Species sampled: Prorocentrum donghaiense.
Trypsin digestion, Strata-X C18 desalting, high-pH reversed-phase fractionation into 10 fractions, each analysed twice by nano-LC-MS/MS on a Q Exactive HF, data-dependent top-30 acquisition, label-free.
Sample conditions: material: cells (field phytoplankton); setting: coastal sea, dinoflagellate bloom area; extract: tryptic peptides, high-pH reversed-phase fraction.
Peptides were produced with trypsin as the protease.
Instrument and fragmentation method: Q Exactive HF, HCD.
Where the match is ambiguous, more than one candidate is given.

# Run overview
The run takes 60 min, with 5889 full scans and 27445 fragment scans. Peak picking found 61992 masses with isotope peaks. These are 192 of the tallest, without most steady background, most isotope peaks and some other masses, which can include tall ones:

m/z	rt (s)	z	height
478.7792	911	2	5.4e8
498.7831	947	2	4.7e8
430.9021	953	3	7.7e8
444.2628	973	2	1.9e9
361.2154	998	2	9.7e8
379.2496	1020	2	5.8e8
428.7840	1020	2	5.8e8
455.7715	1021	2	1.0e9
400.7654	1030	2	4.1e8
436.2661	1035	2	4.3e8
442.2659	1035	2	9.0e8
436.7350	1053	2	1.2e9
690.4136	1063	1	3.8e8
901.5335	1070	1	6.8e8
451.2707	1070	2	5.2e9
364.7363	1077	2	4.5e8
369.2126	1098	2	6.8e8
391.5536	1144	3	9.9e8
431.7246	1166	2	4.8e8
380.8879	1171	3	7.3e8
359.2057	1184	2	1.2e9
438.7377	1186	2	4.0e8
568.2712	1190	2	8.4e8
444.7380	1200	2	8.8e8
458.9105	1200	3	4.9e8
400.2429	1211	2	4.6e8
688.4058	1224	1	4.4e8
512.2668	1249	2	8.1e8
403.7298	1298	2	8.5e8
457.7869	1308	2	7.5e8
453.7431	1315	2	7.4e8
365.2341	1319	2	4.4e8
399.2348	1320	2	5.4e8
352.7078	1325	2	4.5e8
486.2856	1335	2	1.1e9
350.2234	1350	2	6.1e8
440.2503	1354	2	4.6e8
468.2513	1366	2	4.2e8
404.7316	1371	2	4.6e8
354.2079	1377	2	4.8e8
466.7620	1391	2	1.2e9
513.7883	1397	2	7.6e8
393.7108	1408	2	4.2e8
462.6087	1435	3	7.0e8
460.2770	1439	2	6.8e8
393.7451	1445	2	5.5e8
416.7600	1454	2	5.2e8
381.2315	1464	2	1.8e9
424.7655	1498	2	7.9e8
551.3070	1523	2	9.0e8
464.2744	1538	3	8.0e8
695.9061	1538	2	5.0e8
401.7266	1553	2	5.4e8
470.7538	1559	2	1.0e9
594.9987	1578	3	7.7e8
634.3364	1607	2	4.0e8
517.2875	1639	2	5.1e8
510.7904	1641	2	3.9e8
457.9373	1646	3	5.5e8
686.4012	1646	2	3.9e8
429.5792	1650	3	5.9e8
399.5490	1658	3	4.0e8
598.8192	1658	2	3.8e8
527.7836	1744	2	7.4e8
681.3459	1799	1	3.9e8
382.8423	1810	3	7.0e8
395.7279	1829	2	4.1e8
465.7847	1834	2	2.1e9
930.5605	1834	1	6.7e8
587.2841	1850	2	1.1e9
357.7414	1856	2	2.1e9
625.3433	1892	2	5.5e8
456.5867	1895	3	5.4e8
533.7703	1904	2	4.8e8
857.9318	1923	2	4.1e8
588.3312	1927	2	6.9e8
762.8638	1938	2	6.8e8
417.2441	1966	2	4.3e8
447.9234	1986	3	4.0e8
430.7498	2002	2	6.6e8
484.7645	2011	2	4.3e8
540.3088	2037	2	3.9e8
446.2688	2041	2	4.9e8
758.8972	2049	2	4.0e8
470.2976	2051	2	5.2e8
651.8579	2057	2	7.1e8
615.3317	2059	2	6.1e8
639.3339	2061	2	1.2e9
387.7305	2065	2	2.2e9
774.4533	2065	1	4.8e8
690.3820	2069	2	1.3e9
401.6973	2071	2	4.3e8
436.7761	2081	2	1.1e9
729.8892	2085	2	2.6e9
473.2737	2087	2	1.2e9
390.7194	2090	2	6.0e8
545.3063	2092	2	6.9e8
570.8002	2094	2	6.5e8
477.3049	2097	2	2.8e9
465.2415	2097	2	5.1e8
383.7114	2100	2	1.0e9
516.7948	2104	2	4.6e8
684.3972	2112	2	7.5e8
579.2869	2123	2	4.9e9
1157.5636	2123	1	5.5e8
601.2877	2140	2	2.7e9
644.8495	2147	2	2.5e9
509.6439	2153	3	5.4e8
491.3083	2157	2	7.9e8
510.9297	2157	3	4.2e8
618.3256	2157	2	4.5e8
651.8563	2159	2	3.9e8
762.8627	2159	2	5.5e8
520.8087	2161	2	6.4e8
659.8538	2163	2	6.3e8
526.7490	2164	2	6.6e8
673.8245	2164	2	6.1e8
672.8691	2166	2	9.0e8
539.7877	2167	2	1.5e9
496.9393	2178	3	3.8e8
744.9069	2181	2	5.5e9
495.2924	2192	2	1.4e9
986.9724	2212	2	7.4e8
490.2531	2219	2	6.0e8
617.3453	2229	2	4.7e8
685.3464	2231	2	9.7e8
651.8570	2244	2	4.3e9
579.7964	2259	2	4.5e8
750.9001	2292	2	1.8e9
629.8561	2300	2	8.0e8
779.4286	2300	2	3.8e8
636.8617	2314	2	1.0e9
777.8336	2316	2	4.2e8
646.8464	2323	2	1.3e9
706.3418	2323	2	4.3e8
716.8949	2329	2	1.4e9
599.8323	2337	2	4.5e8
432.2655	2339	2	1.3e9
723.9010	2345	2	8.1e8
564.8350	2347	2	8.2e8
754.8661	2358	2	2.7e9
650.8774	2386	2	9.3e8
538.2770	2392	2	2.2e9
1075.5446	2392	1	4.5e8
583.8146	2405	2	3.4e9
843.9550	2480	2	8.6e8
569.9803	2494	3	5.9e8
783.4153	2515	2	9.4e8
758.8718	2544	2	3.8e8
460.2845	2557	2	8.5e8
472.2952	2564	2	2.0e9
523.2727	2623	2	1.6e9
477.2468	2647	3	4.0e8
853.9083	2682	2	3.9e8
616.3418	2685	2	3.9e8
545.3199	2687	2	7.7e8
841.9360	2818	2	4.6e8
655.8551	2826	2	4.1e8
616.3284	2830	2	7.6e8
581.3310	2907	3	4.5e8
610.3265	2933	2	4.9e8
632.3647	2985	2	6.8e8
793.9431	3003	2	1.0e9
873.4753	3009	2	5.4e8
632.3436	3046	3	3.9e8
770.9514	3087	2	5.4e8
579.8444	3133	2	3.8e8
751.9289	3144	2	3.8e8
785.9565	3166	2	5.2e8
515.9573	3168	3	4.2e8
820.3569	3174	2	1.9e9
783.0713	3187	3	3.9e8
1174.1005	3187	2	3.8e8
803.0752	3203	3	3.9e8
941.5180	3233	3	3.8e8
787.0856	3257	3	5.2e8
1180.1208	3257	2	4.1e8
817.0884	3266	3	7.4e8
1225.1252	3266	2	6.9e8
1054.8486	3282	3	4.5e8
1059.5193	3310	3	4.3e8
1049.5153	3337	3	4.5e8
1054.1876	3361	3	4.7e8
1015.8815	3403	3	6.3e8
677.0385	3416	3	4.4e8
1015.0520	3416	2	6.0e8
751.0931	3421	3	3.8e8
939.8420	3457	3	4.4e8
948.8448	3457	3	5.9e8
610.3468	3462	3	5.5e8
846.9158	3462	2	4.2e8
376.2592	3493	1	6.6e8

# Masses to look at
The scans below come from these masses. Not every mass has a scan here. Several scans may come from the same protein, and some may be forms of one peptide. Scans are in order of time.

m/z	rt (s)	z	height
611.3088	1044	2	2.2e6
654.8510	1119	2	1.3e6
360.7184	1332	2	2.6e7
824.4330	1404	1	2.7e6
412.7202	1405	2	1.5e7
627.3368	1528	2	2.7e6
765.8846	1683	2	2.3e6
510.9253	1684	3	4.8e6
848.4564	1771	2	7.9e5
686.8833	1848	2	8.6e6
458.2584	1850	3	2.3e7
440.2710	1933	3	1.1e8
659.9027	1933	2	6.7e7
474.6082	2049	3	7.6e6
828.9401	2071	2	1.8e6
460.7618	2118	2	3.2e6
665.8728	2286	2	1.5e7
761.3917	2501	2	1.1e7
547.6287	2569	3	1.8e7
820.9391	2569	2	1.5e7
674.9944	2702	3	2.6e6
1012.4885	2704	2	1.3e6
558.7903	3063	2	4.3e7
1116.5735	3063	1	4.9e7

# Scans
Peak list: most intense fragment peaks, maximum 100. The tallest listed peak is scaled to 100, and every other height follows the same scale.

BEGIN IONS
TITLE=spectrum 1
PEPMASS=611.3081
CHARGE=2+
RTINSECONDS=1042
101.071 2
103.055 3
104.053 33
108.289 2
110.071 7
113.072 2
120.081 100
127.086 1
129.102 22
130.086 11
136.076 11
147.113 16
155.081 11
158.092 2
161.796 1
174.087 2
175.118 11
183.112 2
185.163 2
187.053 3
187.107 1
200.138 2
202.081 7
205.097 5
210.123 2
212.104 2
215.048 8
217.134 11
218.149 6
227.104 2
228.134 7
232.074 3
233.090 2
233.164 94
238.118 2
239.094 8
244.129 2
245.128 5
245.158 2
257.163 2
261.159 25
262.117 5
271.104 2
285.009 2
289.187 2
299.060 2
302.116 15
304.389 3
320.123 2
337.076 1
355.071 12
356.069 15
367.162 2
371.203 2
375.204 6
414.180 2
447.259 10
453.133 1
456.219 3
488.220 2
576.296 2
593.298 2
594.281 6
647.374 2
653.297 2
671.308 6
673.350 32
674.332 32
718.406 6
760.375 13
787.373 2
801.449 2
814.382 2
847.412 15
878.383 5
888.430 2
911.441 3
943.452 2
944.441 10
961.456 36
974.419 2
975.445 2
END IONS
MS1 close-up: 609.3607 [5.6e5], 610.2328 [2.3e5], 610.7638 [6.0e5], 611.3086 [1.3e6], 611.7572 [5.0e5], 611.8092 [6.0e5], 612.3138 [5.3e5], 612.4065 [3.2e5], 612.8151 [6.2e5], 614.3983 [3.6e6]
Fragment ions: 120.081 [F immonium]; 129.102 [y1-H2O]; 130.086 [y1-NH3]; 147.113 [y1]; 174.087 [internal NS-CO]; 200.138 [y2-H2O]; 202.081 [internal NS]; 218.149 [y2]; 227.104 [internal PE]; 228.134 [internal IN]; 233.164 [a2]; 244.129 [internal TAA]; 261.159 [b2]; 289.187 [y3]; 375.204 [b3]; 447.259 [y5]; 576.296 [y6]; 673.350 [y7]; 760.375 [y8]; 847.412 [y9]; 943.452 [y10-H2O]; 944.441 [y10-NH3]; 961.456 [y10]
Peptide call: FINSSPEGTAAK
Estimated probability: 99%
Other possibilities: none
Source protein: DUF6815 domain-containing protein (PCOR1329_LOCUS20026, A0ABN9REF9, Prorocentrum cordatum)

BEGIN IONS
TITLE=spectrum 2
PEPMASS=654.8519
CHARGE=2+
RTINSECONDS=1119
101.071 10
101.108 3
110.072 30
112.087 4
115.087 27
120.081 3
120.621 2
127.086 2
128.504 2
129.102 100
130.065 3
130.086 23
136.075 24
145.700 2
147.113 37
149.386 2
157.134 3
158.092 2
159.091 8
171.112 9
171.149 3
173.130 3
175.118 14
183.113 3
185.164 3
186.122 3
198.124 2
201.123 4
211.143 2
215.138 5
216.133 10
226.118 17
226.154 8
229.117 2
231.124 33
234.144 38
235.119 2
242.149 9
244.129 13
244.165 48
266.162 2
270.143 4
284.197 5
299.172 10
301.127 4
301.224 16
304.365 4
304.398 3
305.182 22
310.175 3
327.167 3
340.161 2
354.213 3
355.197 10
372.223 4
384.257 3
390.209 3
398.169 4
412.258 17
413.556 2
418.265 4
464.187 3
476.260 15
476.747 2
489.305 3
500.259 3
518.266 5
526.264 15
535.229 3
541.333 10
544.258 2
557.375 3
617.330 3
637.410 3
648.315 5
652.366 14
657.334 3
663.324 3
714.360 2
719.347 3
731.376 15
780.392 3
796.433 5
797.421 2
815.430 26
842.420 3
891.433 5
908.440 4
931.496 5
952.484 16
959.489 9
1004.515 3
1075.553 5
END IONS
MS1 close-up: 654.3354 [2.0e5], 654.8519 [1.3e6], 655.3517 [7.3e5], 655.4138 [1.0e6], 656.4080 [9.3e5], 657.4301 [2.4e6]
Fragment ions: 101.108 [K immonium]; 110.072 [H immonium]; 129.102 [y1-H2O]; 130.086 [y1-NH3]; 136.075 [Y immonium]; 147.113 [y1]; 201.123 [a2]; 216.133 [y2-H2O]; 229.117 [b2]; 234.144 [y2]; 305.182 [y3]; 398.169 [internal YYA]; 418.265 [y4]; 476.260 [b4-H2O]; 476.747 [y8^2]; 489.305 [y5]; 535.229 [internal HYYA]; 652.366 [y6]; 657.334 [b5]; 797.421 [y7-H2O]; 815.430 [y7]; 891.433 [b7]; 952.484 [y8]; 1004.515 [b8]; 1075.553 [b9]
Peptide call: IDKHYYAIASK
Estimated probability: 99%
Other possibilities: none
Source protein: Nucleoside-diphosphate kinase (PCOR1329_LOCUS18876, A0ABN9RCM9, Prorocentrum cordatum)

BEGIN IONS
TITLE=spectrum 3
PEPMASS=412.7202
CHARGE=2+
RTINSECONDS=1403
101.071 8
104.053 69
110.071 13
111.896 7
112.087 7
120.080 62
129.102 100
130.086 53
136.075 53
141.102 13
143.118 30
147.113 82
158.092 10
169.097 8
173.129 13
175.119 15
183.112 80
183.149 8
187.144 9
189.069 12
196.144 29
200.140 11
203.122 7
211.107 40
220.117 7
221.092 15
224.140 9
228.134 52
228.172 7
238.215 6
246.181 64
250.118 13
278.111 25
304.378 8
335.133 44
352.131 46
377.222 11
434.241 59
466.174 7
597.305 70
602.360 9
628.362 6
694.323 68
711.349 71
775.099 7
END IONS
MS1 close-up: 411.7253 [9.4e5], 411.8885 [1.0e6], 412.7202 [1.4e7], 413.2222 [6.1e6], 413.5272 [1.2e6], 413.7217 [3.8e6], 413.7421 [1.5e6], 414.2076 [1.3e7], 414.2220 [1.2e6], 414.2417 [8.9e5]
Fragment ions: 104.053 [M immonium]; 129.102 [y1-H2O]; 130.086 [y1-NH3]; 136.075 [Y immonium]; 147.113 [y1]; 189.069 [internal GM]; 200.140 [a2]; 211.107 [b2-NH3]; 221.092 [internal YG]; 228.134 [b2]; 228.172 [y2-H2O]; 246.181 [y2]; 250.118 [internal NY-CO]; 278.111 [internal NY]; 335.133 [internal NYG]; 352.131 [internal YGM]; 377.222 [y3]; 434.241 [y4]; 466.174 [internal NYGM]; 597.305 [y5]; 694.323 [y6-NH3]; 711.349 [y6]
Peptide call: LNYGMVK
Estimated probability: 99%
Other possibilities: none
Source protein: Uncharacterized protein (PCOR1329_LOCUS55085, A0ABN9V913, Prorocentrum cordatum)

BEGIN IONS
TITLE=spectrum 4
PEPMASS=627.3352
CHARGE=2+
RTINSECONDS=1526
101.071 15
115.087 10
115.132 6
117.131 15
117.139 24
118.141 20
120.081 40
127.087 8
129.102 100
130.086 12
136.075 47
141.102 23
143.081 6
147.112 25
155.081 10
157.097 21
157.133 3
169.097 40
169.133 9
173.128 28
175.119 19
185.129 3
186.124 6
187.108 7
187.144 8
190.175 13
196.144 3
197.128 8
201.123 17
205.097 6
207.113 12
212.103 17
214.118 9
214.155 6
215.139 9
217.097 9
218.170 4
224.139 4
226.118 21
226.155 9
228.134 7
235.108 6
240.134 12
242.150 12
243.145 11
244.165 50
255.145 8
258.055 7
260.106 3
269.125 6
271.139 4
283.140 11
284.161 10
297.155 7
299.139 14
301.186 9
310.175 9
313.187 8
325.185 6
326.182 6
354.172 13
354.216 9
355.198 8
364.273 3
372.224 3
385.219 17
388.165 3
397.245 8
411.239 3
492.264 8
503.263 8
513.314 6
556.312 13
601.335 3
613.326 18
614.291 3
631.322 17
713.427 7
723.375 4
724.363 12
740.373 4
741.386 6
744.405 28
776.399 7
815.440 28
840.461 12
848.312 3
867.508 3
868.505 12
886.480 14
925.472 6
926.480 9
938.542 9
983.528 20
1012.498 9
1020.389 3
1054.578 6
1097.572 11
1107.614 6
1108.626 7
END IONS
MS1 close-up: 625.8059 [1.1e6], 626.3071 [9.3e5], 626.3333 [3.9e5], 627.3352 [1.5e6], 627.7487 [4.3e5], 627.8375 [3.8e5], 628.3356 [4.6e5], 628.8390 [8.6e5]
Fragment ions: 101.071 [Q immonium]; 129.102 [a2]; 130.086 [y1-NH3]; 147.112 [y1]; 157.097 [b2]; 186.124 [a3]; 212.103 [internal GGP]; 214.118 [b3]; 226.118 [internal GPA]; 226.155 [y2-H2O]; 240.134 [internal PAA]; 243.145 [a4]; 244.165 [y2]; 271.139 [b4]; 283.140 [internal GGPA]; 297.155 [internal GPAA]; 313.187 [internal AIQ]; 355.198 [y3-NH3]; 372.224 [y3]; 388.165 [internal QMQ]; 492.264 [y9^2]; 503.263 [y4]; 614.291 [y5-NH3]; 631.322 [y5]; 744.405 [y6]; 815.440 [y7]; 886.480 [y8]; 983.528 [y9]; 1097.572 [y11]
Peptide call: GVGGPAAIQMQPK
Estimated probability: 99%
Other possibilities: none
Source protein: Sm protein B (PCOR1329_LOCUS29475, A0ABN9SFZ9, Prorocentrum cordatum)

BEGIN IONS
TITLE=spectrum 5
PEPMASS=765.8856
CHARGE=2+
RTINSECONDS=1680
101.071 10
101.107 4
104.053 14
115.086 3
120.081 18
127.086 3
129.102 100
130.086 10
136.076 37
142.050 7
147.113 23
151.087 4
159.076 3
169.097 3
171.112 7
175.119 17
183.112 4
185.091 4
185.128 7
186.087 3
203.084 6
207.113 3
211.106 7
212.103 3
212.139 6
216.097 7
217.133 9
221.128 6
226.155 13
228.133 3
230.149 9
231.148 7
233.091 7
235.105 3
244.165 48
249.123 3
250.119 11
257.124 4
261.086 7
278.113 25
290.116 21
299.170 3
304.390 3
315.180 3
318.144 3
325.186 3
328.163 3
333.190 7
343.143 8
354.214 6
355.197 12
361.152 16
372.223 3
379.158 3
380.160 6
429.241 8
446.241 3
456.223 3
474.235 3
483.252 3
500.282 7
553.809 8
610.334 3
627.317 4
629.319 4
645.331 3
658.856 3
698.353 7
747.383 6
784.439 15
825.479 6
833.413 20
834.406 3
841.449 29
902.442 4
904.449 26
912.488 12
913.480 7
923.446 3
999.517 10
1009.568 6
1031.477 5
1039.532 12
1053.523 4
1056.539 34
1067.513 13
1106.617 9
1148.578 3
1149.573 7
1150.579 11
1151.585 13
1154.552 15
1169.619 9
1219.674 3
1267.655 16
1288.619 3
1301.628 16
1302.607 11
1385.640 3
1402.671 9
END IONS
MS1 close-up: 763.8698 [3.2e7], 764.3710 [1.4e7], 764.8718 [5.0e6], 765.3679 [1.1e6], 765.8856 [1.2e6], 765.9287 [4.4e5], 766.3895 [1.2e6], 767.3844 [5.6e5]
Fragment ions: 101.071 [Q immonium]; 101.107 [a1]; 120.081 [F immonium]; 129.102 [y1-H2O]; 130.086 [y1-NH3]; 136.076 [Y immonium]; 147.113 [y1]; 212.139 [b2-H2O]; 226.155 [y2-H2O]; 230.149 [b2]; 244.165 [y2]; 354.214 [y3-H2O]; 355.197 [y3-NH3]; 372.223 [y3]; 379.158 [internal SYAG]; 446.241 [b4-H2O]; 483.252 [y4-NH3]; 500.282 [y4]; 627.317 [b5]; 629.319 [y5]; 698.353 [b6]; 833.413 [y7]; 902.442 [b8]; 904.449 [y8]; 1031.477 [b9]; 1067.513 [y9]; 1154.552 [y10]; 1301.628 [y11]; 1385.640 [y12-NH3]; 1402.671 [y12]
Peptide call: KTFSYAGFEQQPK
Estimated probability: 99%
Other possibilities: none
Source protein: CCT-eta (PCOR1329_LOCUS71516, A0ABN9WXP4, Prorocentrum cordatum)

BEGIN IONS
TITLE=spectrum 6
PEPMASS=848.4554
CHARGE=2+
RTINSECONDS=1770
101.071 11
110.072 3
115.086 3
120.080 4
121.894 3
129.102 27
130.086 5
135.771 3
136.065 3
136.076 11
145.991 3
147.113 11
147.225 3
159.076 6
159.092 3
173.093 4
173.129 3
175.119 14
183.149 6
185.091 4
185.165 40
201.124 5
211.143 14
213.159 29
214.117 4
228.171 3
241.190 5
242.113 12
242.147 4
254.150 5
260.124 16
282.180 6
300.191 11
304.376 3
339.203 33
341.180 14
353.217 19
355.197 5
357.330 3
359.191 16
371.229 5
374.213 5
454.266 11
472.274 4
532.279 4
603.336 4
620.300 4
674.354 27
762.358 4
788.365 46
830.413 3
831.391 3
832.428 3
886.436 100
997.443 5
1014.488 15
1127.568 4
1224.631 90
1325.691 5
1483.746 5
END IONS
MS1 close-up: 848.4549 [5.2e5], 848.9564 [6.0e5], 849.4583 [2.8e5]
Fragment ions: 101.071 [Q immonium]; 159.076 [internal SA]; 173.093 [internal AT]; 173.129 [internal LS-CO]; 175.119 [y1]; 183.149 [internal PL-CO]; 185.165 [a2]; 201.124 [internal LS]; 211.143 [internal PL]; 213.159 [b2]; 214.117 [internal AAA]; 242.113 [internal SAT-H2O]; 242.147 [internal LQ]; 260.124 [internal SAT]; 282.180 [b3-H2O]; 300.191 [b3]; 339.203 [internal PLQ]; 353.217 [b4-H2O]; 371.229 [b4]; 374.213 [y4]; 454.266 [b5-H2O]; 472.274 [b5]; 532.279 [y6]; 674.354 [y8]; 886.436 [y10]; 1014.488 [y11]; 1127.568 [y12]; 1224.631 [y13]; 1483.746 [y16]
Peptide call: VLSATPLQPDAASAAAGR
Estimated probability: 99%
Other possibilities: none
Source protein: RRM domain-containing protein (PCOR1329_LOCUS6585, A0ABN9Q306, Prorocentrum cordatum)

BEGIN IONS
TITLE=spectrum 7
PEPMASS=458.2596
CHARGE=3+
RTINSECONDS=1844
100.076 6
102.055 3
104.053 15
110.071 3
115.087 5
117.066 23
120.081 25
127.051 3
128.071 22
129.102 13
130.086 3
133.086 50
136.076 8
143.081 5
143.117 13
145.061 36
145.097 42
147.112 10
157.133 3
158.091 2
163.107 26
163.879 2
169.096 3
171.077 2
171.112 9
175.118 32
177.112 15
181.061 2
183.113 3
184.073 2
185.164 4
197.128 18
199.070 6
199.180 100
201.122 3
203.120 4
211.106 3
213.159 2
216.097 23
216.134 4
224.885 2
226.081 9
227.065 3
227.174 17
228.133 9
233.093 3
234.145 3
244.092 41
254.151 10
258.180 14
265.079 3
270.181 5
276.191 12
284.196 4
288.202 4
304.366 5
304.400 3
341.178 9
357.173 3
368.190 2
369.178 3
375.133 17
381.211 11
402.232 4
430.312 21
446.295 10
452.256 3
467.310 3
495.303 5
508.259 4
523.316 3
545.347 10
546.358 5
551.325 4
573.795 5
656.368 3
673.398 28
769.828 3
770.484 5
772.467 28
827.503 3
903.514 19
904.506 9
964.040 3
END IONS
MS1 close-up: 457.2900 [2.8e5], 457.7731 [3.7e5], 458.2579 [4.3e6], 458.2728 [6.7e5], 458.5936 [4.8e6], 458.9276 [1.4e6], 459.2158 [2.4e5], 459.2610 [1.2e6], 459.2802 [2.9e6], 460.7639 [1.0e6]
Fragment ions: 102.055 [E immonium]; 104.053 [M immonium]; 158.091 [y1-NH3]; 175.118 [y1]; 199.180 [a2]; 227.174 [b2]; 288.202 [y2]; 375.133 [internal NEM]; 430.312 [y3]; 452.256 [y7^2]; 508.259 [y8-NH3^2]; 573.795 [y9^2]; 656.368 [y5-NH3]; 673.398 [y5]; 772.467 [y6]; 903.514 [y7]
Peptide call: LINEMVQDK[+14.0157]LR
Estimated probability: 85%
Other possibilities: none
Source protein: Uncharacterized protein (PCOR1329_LOCUS42371, A0ABN9TU58, Prorocentrum cordatum)

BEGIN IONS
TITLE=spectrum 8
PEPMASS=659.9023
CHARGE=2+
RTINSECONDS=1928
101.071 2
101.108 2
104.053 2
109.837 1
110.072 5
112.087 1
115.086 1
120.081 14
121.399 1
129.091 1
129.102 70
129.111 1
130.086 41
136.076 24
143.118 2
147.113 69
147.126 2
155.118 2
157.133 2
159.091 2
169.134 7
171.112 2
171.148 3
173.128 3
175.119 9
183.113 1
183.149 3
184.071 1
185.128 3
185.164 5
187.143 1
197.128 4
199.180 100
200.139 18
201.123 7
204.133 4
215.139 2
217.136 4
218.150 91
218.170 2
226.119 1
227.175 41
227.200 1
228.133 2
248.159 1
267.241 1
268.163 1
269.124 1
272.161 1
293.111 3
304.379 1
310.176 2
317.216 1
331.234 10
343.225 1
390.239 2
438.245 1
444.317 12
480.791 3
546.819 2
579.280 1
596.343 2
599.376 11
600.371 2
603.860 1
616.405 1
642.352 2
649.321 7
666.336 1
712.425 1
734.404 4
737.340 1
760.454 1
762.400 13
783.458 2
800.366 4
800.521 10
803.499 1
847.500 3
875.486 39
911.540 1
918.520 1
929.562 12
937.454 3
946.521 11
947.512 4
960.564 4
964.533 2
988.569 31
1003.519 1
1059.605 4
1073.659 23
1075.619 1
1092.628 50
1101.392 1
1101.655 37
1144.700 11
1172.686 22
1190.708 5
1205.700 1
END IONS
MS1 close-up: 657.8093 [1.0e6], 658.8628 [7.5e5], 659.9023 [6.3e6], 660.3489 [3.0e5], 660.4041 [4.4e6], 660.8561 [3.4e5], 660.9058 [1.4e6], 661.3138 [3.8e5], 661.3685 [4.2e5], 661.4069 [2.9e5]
Fragment ions: 101.108 [K immonium]; 129.102 [y1-H2O]; 130.086 [y1-NH3]; 136.076 [Y immonium]; 147.113 [y1]; 157.133 [internal IA-CO]; 185.128 [internal IA]; 199.180 [a2]; 200.139 [y2-H2O]; 201.123 [y2-NH3]; 218.150 [y2]; 227.175 [b2]; 293.111 [internal YE]; 331.234 [y3]; 390.239 [b3]; 438.245 [b7^2]; 444.317 [y4]; 546.819 [y9^2]; 760.454 [b6]; 800.521 [y7]; 875.486 [b7]; 929.562 [y8]; 988.569 [b8]; 1073.659 [a9]; 1092.628 [y9]; 1101.655 [b9]; 1144.700 [a10]; 1172.686 [b10]; 1205.700 [y10]
Peptide call: IIYEKLDLIAK
Estimated probability: 99%
Other possibilities: none
Source protein: CCT-eta (PCOR1329_LOCUS71516, A0ABN9WXP4, Prorocentrum cordatum)

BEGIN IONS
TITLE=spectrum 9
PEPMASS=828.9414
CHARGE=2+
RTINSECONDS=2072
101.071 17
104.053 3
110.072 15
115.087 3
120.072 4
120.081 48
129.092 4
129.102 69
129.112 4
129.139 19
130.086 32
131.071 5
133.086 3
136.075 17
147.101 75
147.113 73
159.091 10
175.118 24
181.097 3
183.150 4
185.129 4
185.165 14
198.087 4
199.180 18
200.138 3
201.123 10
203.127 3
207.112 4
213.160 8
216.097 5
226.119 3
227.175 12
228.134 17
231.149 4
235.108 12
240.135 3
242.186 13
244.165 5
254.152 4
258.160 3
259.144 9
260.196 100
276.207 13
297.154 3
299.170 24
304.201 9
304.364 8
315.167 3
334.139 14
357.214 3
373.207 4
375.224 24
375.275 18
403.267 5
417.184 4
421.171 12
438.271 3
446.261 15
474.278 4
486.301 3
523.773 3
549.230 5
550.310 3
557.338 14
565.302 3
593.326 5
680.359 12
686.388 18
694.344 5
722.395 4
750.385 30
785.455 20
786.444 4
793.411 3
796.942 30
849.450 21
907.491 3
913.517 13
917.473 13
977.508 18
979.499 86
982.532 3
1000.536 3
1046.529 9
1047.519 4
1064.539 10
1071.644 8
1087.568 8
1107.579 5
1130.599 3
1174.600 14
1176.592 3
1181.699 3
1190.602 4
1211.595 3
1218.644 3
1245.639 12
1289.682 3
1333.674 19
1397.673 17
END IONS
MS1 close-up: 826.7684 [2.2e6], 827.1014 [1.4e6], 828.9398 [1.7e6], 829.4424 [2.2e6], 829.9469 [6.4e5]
Fragment ions: -
Peptide call: not identified

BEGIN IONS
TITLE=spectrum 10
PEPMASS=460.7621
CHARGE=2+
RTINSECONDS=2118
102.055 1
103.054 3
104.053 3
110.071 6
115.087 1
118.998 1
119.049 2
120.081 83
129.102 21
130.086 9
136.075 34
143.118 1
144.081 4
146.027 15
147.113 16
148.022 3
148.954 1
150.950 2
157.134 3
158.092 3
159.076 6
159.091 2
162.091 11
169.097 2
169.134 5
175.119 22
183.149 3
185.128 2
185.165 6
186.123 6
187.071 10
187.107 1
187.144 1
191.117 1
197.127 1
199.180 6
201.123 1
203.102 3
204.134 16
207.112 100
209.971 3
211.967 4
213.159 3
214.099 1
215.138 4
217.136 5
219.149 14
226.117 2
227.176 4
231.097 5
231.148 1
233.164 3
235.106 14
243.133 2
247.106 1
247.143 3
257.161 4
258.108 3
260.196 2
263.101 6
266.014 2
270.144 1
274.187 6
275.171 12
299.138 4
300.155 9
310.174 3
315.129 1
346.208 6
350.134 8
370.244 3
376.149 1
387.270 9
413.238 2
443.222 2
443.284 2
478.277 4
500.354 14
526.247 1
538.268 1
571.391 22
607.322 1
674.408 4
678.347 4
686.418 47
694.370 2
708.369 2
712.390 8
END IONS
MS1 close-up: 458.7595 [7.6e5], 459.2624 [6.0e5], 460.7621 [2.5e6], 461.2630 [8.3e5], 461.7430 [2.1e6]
Fragment ions: 120.081 [F immonium]; 157.134 [internal AL-CO]; 158.092 [y1-NH3]; 159.076 [internal DA-CO]; 175.119 [y1]; 185.128 [internal AL]; 185.165 [internal IV-CO]; 187.071 [internal DA]; 199.180 [internal LI-CO]; 207.112 [a2]; 213.159 [internal IV]; 227.176 [internal LI]; 235.106 [b2]; 257.161 [y2-NH3]; 263.101 [internal FD]; 274.187 [y2]; 300.155 [internal DAL]; 350.134 [b3]; 370.244 [y3-NH3]; 387.270 [y3]; 413.238 [internal DALI]; 500.354 [y4]; 571.391 [y5]; 686.418 [y6]
Peptide call: SFDALIVR
Estimated probability: 99%
Other possibilities: none
Source protein: DUF6815 domain-containing protein (PCOR1329_LOCUS20026, A0ABN9REF9, Prorocentrum cordatum)

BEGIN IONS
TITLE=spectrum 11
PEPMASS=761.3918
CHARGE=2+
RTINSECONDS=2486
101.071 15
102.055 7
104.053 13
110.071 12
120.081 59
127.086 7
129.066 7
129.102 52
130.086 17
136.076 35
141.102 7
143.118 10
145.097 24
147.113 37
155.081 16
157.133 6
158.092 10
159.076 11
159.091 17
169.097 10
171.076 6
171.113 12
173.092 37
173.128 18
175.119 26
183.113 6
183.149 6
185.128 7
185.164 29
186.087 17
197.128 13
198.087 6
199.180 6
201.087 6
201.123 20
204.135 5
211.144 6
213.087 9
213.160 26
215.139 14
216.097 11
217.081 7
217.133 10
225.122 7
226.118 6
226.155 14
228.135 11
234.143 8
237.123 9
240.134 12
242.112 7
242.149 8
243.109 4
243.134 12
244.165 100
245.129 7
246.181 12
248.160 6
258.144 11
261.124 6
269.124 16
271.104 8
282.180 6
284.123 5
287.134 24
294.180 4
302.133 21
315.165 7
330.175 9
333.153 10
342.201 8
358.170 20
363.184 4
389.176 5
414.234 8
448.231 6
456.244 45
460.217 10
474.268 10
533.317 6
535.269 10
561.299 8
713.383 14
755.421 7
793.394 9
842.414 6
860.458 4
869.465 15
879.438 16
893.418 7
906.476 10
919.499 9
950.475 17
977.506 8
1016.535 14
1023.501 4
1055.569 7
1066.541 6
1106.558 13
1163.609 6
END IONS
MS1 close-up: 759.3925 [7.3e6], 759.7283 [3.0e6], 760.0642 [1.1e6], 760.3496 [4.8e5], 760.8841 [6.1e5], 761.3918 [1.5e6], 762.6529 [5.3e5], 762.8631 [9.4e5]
Fragment ions: 102.055 [E immonium]; 129.102 [y1-H2O]; 130.086 [y1-NH3]; 145.097 [a2]; 147.113 [y1]; 155.081 [b2-H2O]; 173.092 [b2]; 234.143 [y2]; 284.123 [b3-H2O]; 302.133 [b3]; 363.184 [y3]; 793.394 [y7]; 906.476 [y8]; 977.506 [y9]; 1106.558 [y10]
Peptide call: TAEIEALTSEIESK isolated at M+1
Estimated probability: 99%
Other possibilities: none
Source protein: Uncharacterized protein (PCOR1329_LOCUS66987, A0ABN9WG09, Prorocentrum cordatum)

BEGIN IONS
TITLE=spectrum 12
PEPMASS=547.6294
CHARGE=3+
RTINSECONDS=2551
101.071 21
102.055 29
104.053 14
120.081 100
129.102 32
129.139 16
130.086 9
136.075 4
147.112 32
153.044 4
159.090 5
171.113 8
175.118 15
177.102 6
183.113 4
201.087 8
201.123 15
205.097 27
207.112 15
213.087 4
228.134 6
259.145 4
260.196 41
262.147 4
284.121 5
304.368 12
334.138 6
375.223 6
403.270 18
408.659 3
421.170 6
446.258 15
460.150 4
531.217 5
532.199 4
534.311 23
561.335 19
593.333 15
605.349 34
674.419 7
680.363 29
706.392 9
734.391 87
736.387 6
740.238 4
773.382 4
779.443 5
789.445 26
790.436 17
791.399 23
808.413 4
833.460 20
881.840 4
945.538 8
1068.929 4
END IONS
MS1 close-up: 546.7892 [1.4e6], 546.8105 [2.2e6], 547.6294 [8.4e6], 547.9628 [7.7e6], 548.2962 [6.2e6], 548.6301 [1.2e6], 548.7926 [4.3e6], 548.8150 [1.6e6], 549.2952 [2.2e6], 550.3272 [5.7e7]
Fragment ions: 101.071 [Q immonium]; 102.055 [E immonium]; 104.053 [M immonium]; 120.081 [F immonium]; 129.102 [y1-H2O]; 130.086 [y1-NH3]; 147.112 [y1]; 201.087 [internal AE]; 228.134 [internal VQ]; 259.145 [b4-NH3^2]; 260.196 [y2]; 375.223 [y3]; 403.270 [b3]; 421.170 [internal AFSD]; 534.311 [b4]; 605.349 [b5]; 680.363 [y6]; 706.392 [a6]; 734.391 [b6]; 791.399 [y7-NH3]; 808.413 [y7]; 833.460 [b7]
Peptide call: K[+14.0157]FIMAEVQAFSDLK
Estimated probability: 55%
Other possibilities: none
Source protein: TGS domain-containing protein (PCOR1329_LOCUS5128, A0ABN9PQP4, Prorocentrum cordatum), if the peptide is right

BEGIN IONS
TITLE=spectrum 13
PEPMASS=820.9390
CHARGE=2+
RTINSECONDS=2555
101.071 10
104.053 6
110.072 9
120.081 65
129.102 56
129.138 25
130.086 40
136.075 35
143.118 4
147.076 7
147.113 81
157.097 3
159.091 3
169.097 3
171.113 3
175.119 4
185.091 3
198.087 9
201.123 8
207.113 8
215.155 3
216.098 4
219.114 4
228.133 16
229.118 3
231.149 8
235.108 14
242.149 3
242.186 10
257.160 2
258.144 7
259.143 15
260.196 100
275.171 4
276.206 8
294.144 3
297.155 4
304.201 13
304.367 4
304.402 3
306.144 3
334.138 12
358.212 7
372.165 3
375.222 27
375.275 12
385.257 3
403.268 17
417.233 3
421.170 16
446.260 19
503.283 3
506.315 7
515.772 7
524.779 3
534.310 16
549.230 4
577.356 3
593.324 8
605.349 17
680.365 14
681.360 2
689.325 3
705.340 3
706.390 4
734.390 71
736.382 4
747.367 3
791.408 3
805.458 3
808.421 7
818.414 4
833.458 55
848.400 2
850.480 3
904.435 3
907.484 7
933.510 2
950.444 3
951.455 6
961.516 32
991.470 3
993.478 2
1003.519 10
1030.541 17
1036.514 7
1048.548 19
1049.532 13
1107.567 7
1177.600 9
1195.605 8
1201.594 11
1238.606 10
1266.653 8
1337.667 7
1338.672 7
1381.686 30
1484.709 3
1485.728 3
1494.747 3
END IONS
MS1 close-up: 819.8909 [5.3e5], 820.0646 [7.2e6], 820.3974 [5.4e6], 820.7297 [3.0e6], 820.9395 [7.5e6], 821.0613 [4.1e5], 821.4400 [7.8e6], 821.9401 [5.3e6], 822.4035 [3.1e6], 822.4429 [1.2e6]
Fragment ions: 101.071 [Q immonium]; 104.053 [M immonium]; 120.081 [F immonium]; 129.102 [y1-H2O]; 130.086 [y1-NH3]; 147.113 [y1]; 201.123 [internal EV-CO]; 207.113 [internal FS-CO]; 219.114 [internal AF]; 228.133 [internal VQ]; 229.118 [internal EV]; 235.108 [internal FS]; 242.186 [y2-H2O]; 260.196 [y2]; 306.144 [internal AFS]; 375.222 [y3]; 375.275 [a3]; 385.257 [b3-H2O]; 403.268 [b3]; 417.233 [b7^2]; 421.170 [internal AFSD]; 506.315 [a4]; 534.310 [b4]; 577.356 [a5]; 605.349 [b5]; 680.365 [y6]; 706.390 [a6]; 734.390 [b6]; 805.458 [a7]; 808.421 [y7]; 833.458 [b7]; 907.484 [y8]; 961.516 [b8]; 1107.567 [y10]; 1238.606 [y11]; 1266.653 [b11]; 1381.686 [b12]
Peptide call: K[+14.0157]FIMAEVQAFSDLK
Estimated probability: 70%
Other possibilities: none
Source protein: TGS domain-containing protein (PCOR1329_LOCUS5128, A0ABN9PQP4, Prorocentrum cordatum), if the peptide is right

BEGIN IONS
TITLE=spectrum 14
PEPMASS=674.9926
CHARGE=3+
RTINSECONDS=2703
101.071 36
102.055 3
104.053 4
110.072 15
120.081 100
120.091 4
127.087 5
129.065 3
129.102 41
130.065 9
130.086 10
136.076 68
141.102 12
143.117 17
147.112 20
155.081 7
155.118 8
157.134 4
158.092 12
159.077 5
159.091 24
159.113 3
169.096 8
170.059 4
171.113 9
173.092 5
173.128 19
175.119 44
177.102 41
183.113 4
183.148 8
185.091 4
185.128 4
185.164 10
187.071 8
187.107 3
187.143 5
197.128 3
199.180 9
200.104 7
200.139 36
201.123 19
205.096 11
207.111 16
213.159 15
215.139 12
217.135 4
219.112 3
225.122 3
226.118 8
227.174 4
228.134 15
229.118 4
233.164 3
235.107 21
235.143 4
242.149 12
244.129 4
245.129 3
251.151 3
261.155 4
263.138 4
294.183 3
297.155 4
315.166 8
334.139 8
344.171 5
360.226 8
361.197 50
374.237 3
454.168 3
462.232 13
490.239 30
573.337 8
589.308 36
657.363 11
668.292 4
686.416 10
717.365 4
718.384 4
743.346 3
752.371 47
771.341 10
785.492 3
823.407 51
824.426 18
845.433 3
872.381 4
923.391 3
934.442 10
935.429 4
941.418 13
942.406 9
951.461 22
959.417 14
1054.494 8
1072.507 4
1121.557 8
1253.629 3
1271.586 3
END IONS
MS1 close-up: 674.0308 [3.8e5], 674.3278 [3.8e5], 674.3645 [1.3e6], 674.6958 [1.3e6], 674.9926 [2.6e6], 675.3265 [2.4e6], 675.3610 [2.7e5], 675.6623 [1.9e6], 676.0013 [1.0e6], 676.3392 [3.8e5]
Fragment ions: 101.071 [Q immonium]; 102.055 [E immonium]; 110.072 [H immonium]; 120.081 [F immonium]; 136.076 [Y immonium]; 158.092 [y1-NH3]; 159.091 [W immonium]; 173.128 [internal SL-CO]; 175.119 [y1]; 177.102 [a2]; 183.113 [internal SL-H2O]; 187.143 [internal LT-CO]; 197.128 [internal LT-H2O]; 200.104 [internal QA]; 201.123 [internal SL]; 205.096 [b2]; 207.111 [internal AY-CO]; 215.139 [internal LT]; 229.118 [internal VE]; 235.107 [internal AY]; 235.143 [internal YV-CO]; 242.149 [internal LQ]; 251.151 [internal HL]; 263.138 [internal YV]; 344.171 [y2-NH3]; 361.197 [y2]; 454.168 [internal NSDH]; 462.232 [internal QAYV]; 490.239 [y3]; 589.308 [y4]; 743.346 [a7]; 752.371 [y5]; 771.341 [b7]; 823.407 [y6]; 872.381 [b8]; 934.442 [y7-NH3]; 941.418 [b9-H2O]; 951.461 [y7]; 959.417 [b9]; 1054.494 [b10-H2O]; 1072.507 [b10]; 1271.586 [b12]
Peptide call: GFNSDHLTSLQAYVEWR
Estimated probability: 99%
Other possibilities: none
Source protein: Helicase-associated domain-containing protein (PCOR1329_LOCUS46737, A0ABN9UAH0, Prorocentrum cordatum)

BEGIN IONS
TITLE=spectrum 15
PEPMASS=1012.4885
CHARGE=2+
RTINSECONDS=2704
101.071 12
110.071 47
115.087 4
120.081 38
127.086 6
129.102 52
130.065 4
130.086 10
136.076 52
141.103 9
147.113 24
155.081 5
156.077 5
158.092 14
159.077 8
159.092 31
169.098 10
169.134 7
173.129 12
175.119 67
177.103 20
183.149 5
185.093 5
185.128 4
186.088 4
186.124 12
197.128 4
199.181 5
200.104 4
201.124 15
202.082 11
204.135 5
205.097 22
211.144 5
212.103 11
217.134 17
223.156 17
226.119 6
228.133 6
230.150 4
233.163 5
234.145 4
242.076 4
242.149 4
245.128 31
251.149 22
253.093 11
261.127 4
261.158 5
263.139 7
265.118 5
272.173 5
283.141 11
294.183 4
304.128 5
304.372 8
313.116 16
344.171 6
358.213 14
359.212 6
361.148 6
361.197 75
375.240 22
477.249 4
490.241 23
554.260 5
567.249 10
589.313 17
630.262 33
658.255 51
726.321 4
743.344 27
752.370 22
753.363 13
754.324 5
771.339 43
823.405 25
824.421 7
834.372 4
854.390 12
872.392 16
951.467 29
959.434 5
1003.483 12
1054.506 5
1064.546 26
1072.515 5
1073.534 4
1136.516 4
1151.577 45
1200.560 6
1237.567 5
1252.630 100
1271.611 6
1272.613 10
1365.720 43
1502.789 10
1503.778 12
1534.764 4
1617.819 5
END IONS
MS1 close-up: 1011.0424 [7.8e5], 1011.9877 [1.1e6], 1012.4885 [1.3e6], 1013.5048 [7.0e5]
Fragment ions: 101.071 [Q immonium]; 110.071 [H immonium]; 120.081 [F immonium]; 136.076 [Y immonium]; 158.092 [y1-NH3]; 159.092 [W immonium]; 173.129 [internal SL-CO]; 175.119 [y1]; 177.103 [a2]; 200.104 [internal QA]; 201.124 [internal SL]; 202.082 [internal NS]; 205.097 [b2]; 223.156 [internal HL-CO]; 242.149 [internal LQ]; 251.149 [internal HL]; 253.093 [internal DH]; 263.139 [internal YV]; 344.171 [y2-NH3]; 361.197 [y2]; 490.241 [y3]; 589.313 [y4]; 630.262 [a6]; 658.255 [b6]; 743.344 [a7]; 752.370 [y5]; 754.324 [b7-NH3]; 771.339 [b7]; 823.405 [y6]; 854.390 [b8-H2O]; 872.392 [b8]; 951.467 [y7]; 959.434 [b9]; 1003.483 [parent-NH3^2]; 1054.506 [b10-H2O]; 1064.546 [y8]; 1072.515 [b10]; 1151.577 [y9]; 1200.560 [b11]; 1252.630 [y10]; 1271.611 [b12]; 1272.613 [b12 M+1]; 1365.720 [y11]; 1502.789 [y12]; 1617.819 [y13]
Peptide call: GFNSDHLTSLQAYVEWR isolated at M+1
Estimated probability: 99%
Other possibilities: none
Source protein: Helicase-associated domain-containing protein (PCOR1329_LOCUS46737, A0ABN9UAH0, Prorocentrum cordatum)

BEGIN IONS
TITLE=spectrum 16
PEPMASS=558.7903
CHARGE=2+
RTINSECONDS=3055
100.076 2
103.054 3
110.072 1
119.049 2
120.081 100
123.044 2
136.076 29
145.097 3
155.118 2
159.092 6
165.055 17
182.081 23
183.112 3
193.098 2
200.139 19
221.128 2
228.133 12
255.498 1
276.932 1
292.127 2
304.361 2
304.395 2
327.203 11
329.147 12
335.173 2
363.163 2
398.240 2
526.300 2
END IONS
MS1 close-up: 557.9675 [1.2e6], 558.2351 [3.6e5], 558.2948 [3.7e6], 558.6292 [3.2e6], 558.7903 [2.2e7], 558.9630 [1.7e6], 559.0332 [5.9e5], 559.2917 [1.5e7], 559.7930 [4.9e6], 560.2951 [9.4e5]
Fragment ions: 120.081 [F immonium]; 136.076 [Y immonium]; 182.081 [y1]; 200.139 [a2]; 228.133 [b2]; 292.127 [internal AGY]; 327.203 [b3]; 329.147 [y2]; 363.163 [internal AAGY]; 398.240 [b4]; 526.300 [b6]
Peptide call: NLVAAGYVFY
Estimated probability: 99%
Other possibilities: none
Source protein: fructose-bisphosphatase (PCOR1329_LOCUS48427, A0ABN9UGV3, Prorocentrum cordatum)

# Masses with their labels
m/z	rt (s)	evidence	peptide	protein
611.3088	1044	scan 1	FINSSPEGTAAK	DUF6815 domain-containing protein (A0ABN9REF9)
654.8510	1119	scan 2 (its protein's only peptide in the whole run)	IDKHYYAIASK	Nucleoside-diphosphate kinase (A0ABN9RCM9) (rests on one peptide)
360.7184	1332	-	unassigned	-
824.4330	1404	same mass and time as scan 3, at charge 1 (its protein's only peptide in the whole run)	LNYGMVK	Uncharacterized protein (A0ABN9V913) (rests on one peptide)
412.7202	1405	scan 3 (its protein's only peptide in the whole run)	LNYGMVK	Uncharacterized protein (A0ABN9V913) (rests on one peptide)
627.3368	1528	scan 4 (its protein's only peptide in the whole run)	GVGGPAAIQMQPK	Sm protein B (A0ABN9SFZ9) (rests on one peptide)
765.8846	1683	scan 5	KTFSYAGFEQQPK	CCT-eta (A0ABN9WXP4)
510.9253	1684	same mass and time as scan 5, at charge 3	KTFSYAGFEQQPK	CCT-eta (A0ABN9WXP4)
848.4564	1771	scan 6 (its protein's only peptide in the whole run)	VLSATPLQPDAASAAAGR	RRM domain-containing protein (A0ABN9Q306) (rests on one peptide)
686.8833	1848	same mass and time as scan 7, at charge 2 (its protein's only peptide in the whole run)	LINEMVQDK[+14.0157]LR	Uncharacterized protein (A0ABN9TU58) (rests on one peptide)
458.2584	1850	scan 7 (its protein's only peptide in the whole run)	LINEMVQDK[+14.0157]LR	Uncharacterized protein (A0ABN9TU58) (rests on one peptide)
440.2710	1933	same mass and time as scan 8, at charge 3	IIYEKLDLIAK	CCT-eta (A0ABN9WXP4)
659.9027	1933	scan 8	IIYEKLDLIAK	CCT-eta (A0ABN9WXP4)
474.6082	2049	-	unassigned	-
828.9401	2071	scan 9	unassigned	-
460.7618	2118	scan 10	SFDALIVR	DUF6815 domain-containing protein (A0ABN9REF9)
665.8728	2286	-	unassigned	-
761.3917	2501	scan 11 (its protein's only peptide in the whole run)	TAEIEALTSEIESK isolated at M+1	Uncharacterized protein (A0ABN9WG09) (rests on one peptide)
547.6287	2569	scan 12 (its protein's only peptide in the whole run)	K[+14.0157]FIMAEVQAFSDLK (uncertain)	TGS domain-containing protein (A0ABN9PQP4), if the peptide is right (rests on one peptide)
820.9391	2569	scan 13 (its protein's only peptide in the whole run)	K[+14.0157]FIMAEVQAFSDLK (uncertain)	TGS domain-containing protein (A0ABN9PQP4), if the peptide is right (rests on one peptide)
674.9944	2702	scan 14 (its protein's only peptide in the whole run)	GFNSDHLTSLQAYVEWR	Helicase-associated domain-containing protein (A0ABN9UAH0) (rests on one peptide)
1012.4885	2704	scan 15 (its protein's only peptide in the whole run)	GFNSDHLTSLQAYVEWR isolated at M+1	Helicase-associated domain-containing protein (A0ABN9UAH0) (rests on one peptide)
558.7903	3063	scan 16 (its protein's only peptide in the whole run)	NLVAAGYVFY	fructose-bisphosphatase (A0ABN9UGV3) (rests on one peptide)
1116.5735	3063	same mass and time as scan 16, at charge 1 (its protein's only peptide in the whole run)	NLVAAGYVFY	fructose-bisphosphatase (A0ABN9UGV3) (rests on one peptide)

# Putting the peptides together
- Scans 1 and 10: 2 peptides of DUF6815 domain-containing protein (PCOR1329_LOCUS20026, A0ABN9REF9, Prorocentrum cordatum). These scans cover residues 550-561 and 727-734 of its 1107 residues.
- Scans 5 and 8: 2 peptides of CCT-eta (PCOR1329_LOCUS71516, A0ABN9WXP4, Prorocentrum cordatum). These scans cover residues 220-232 and 275-285 of its 479 residues.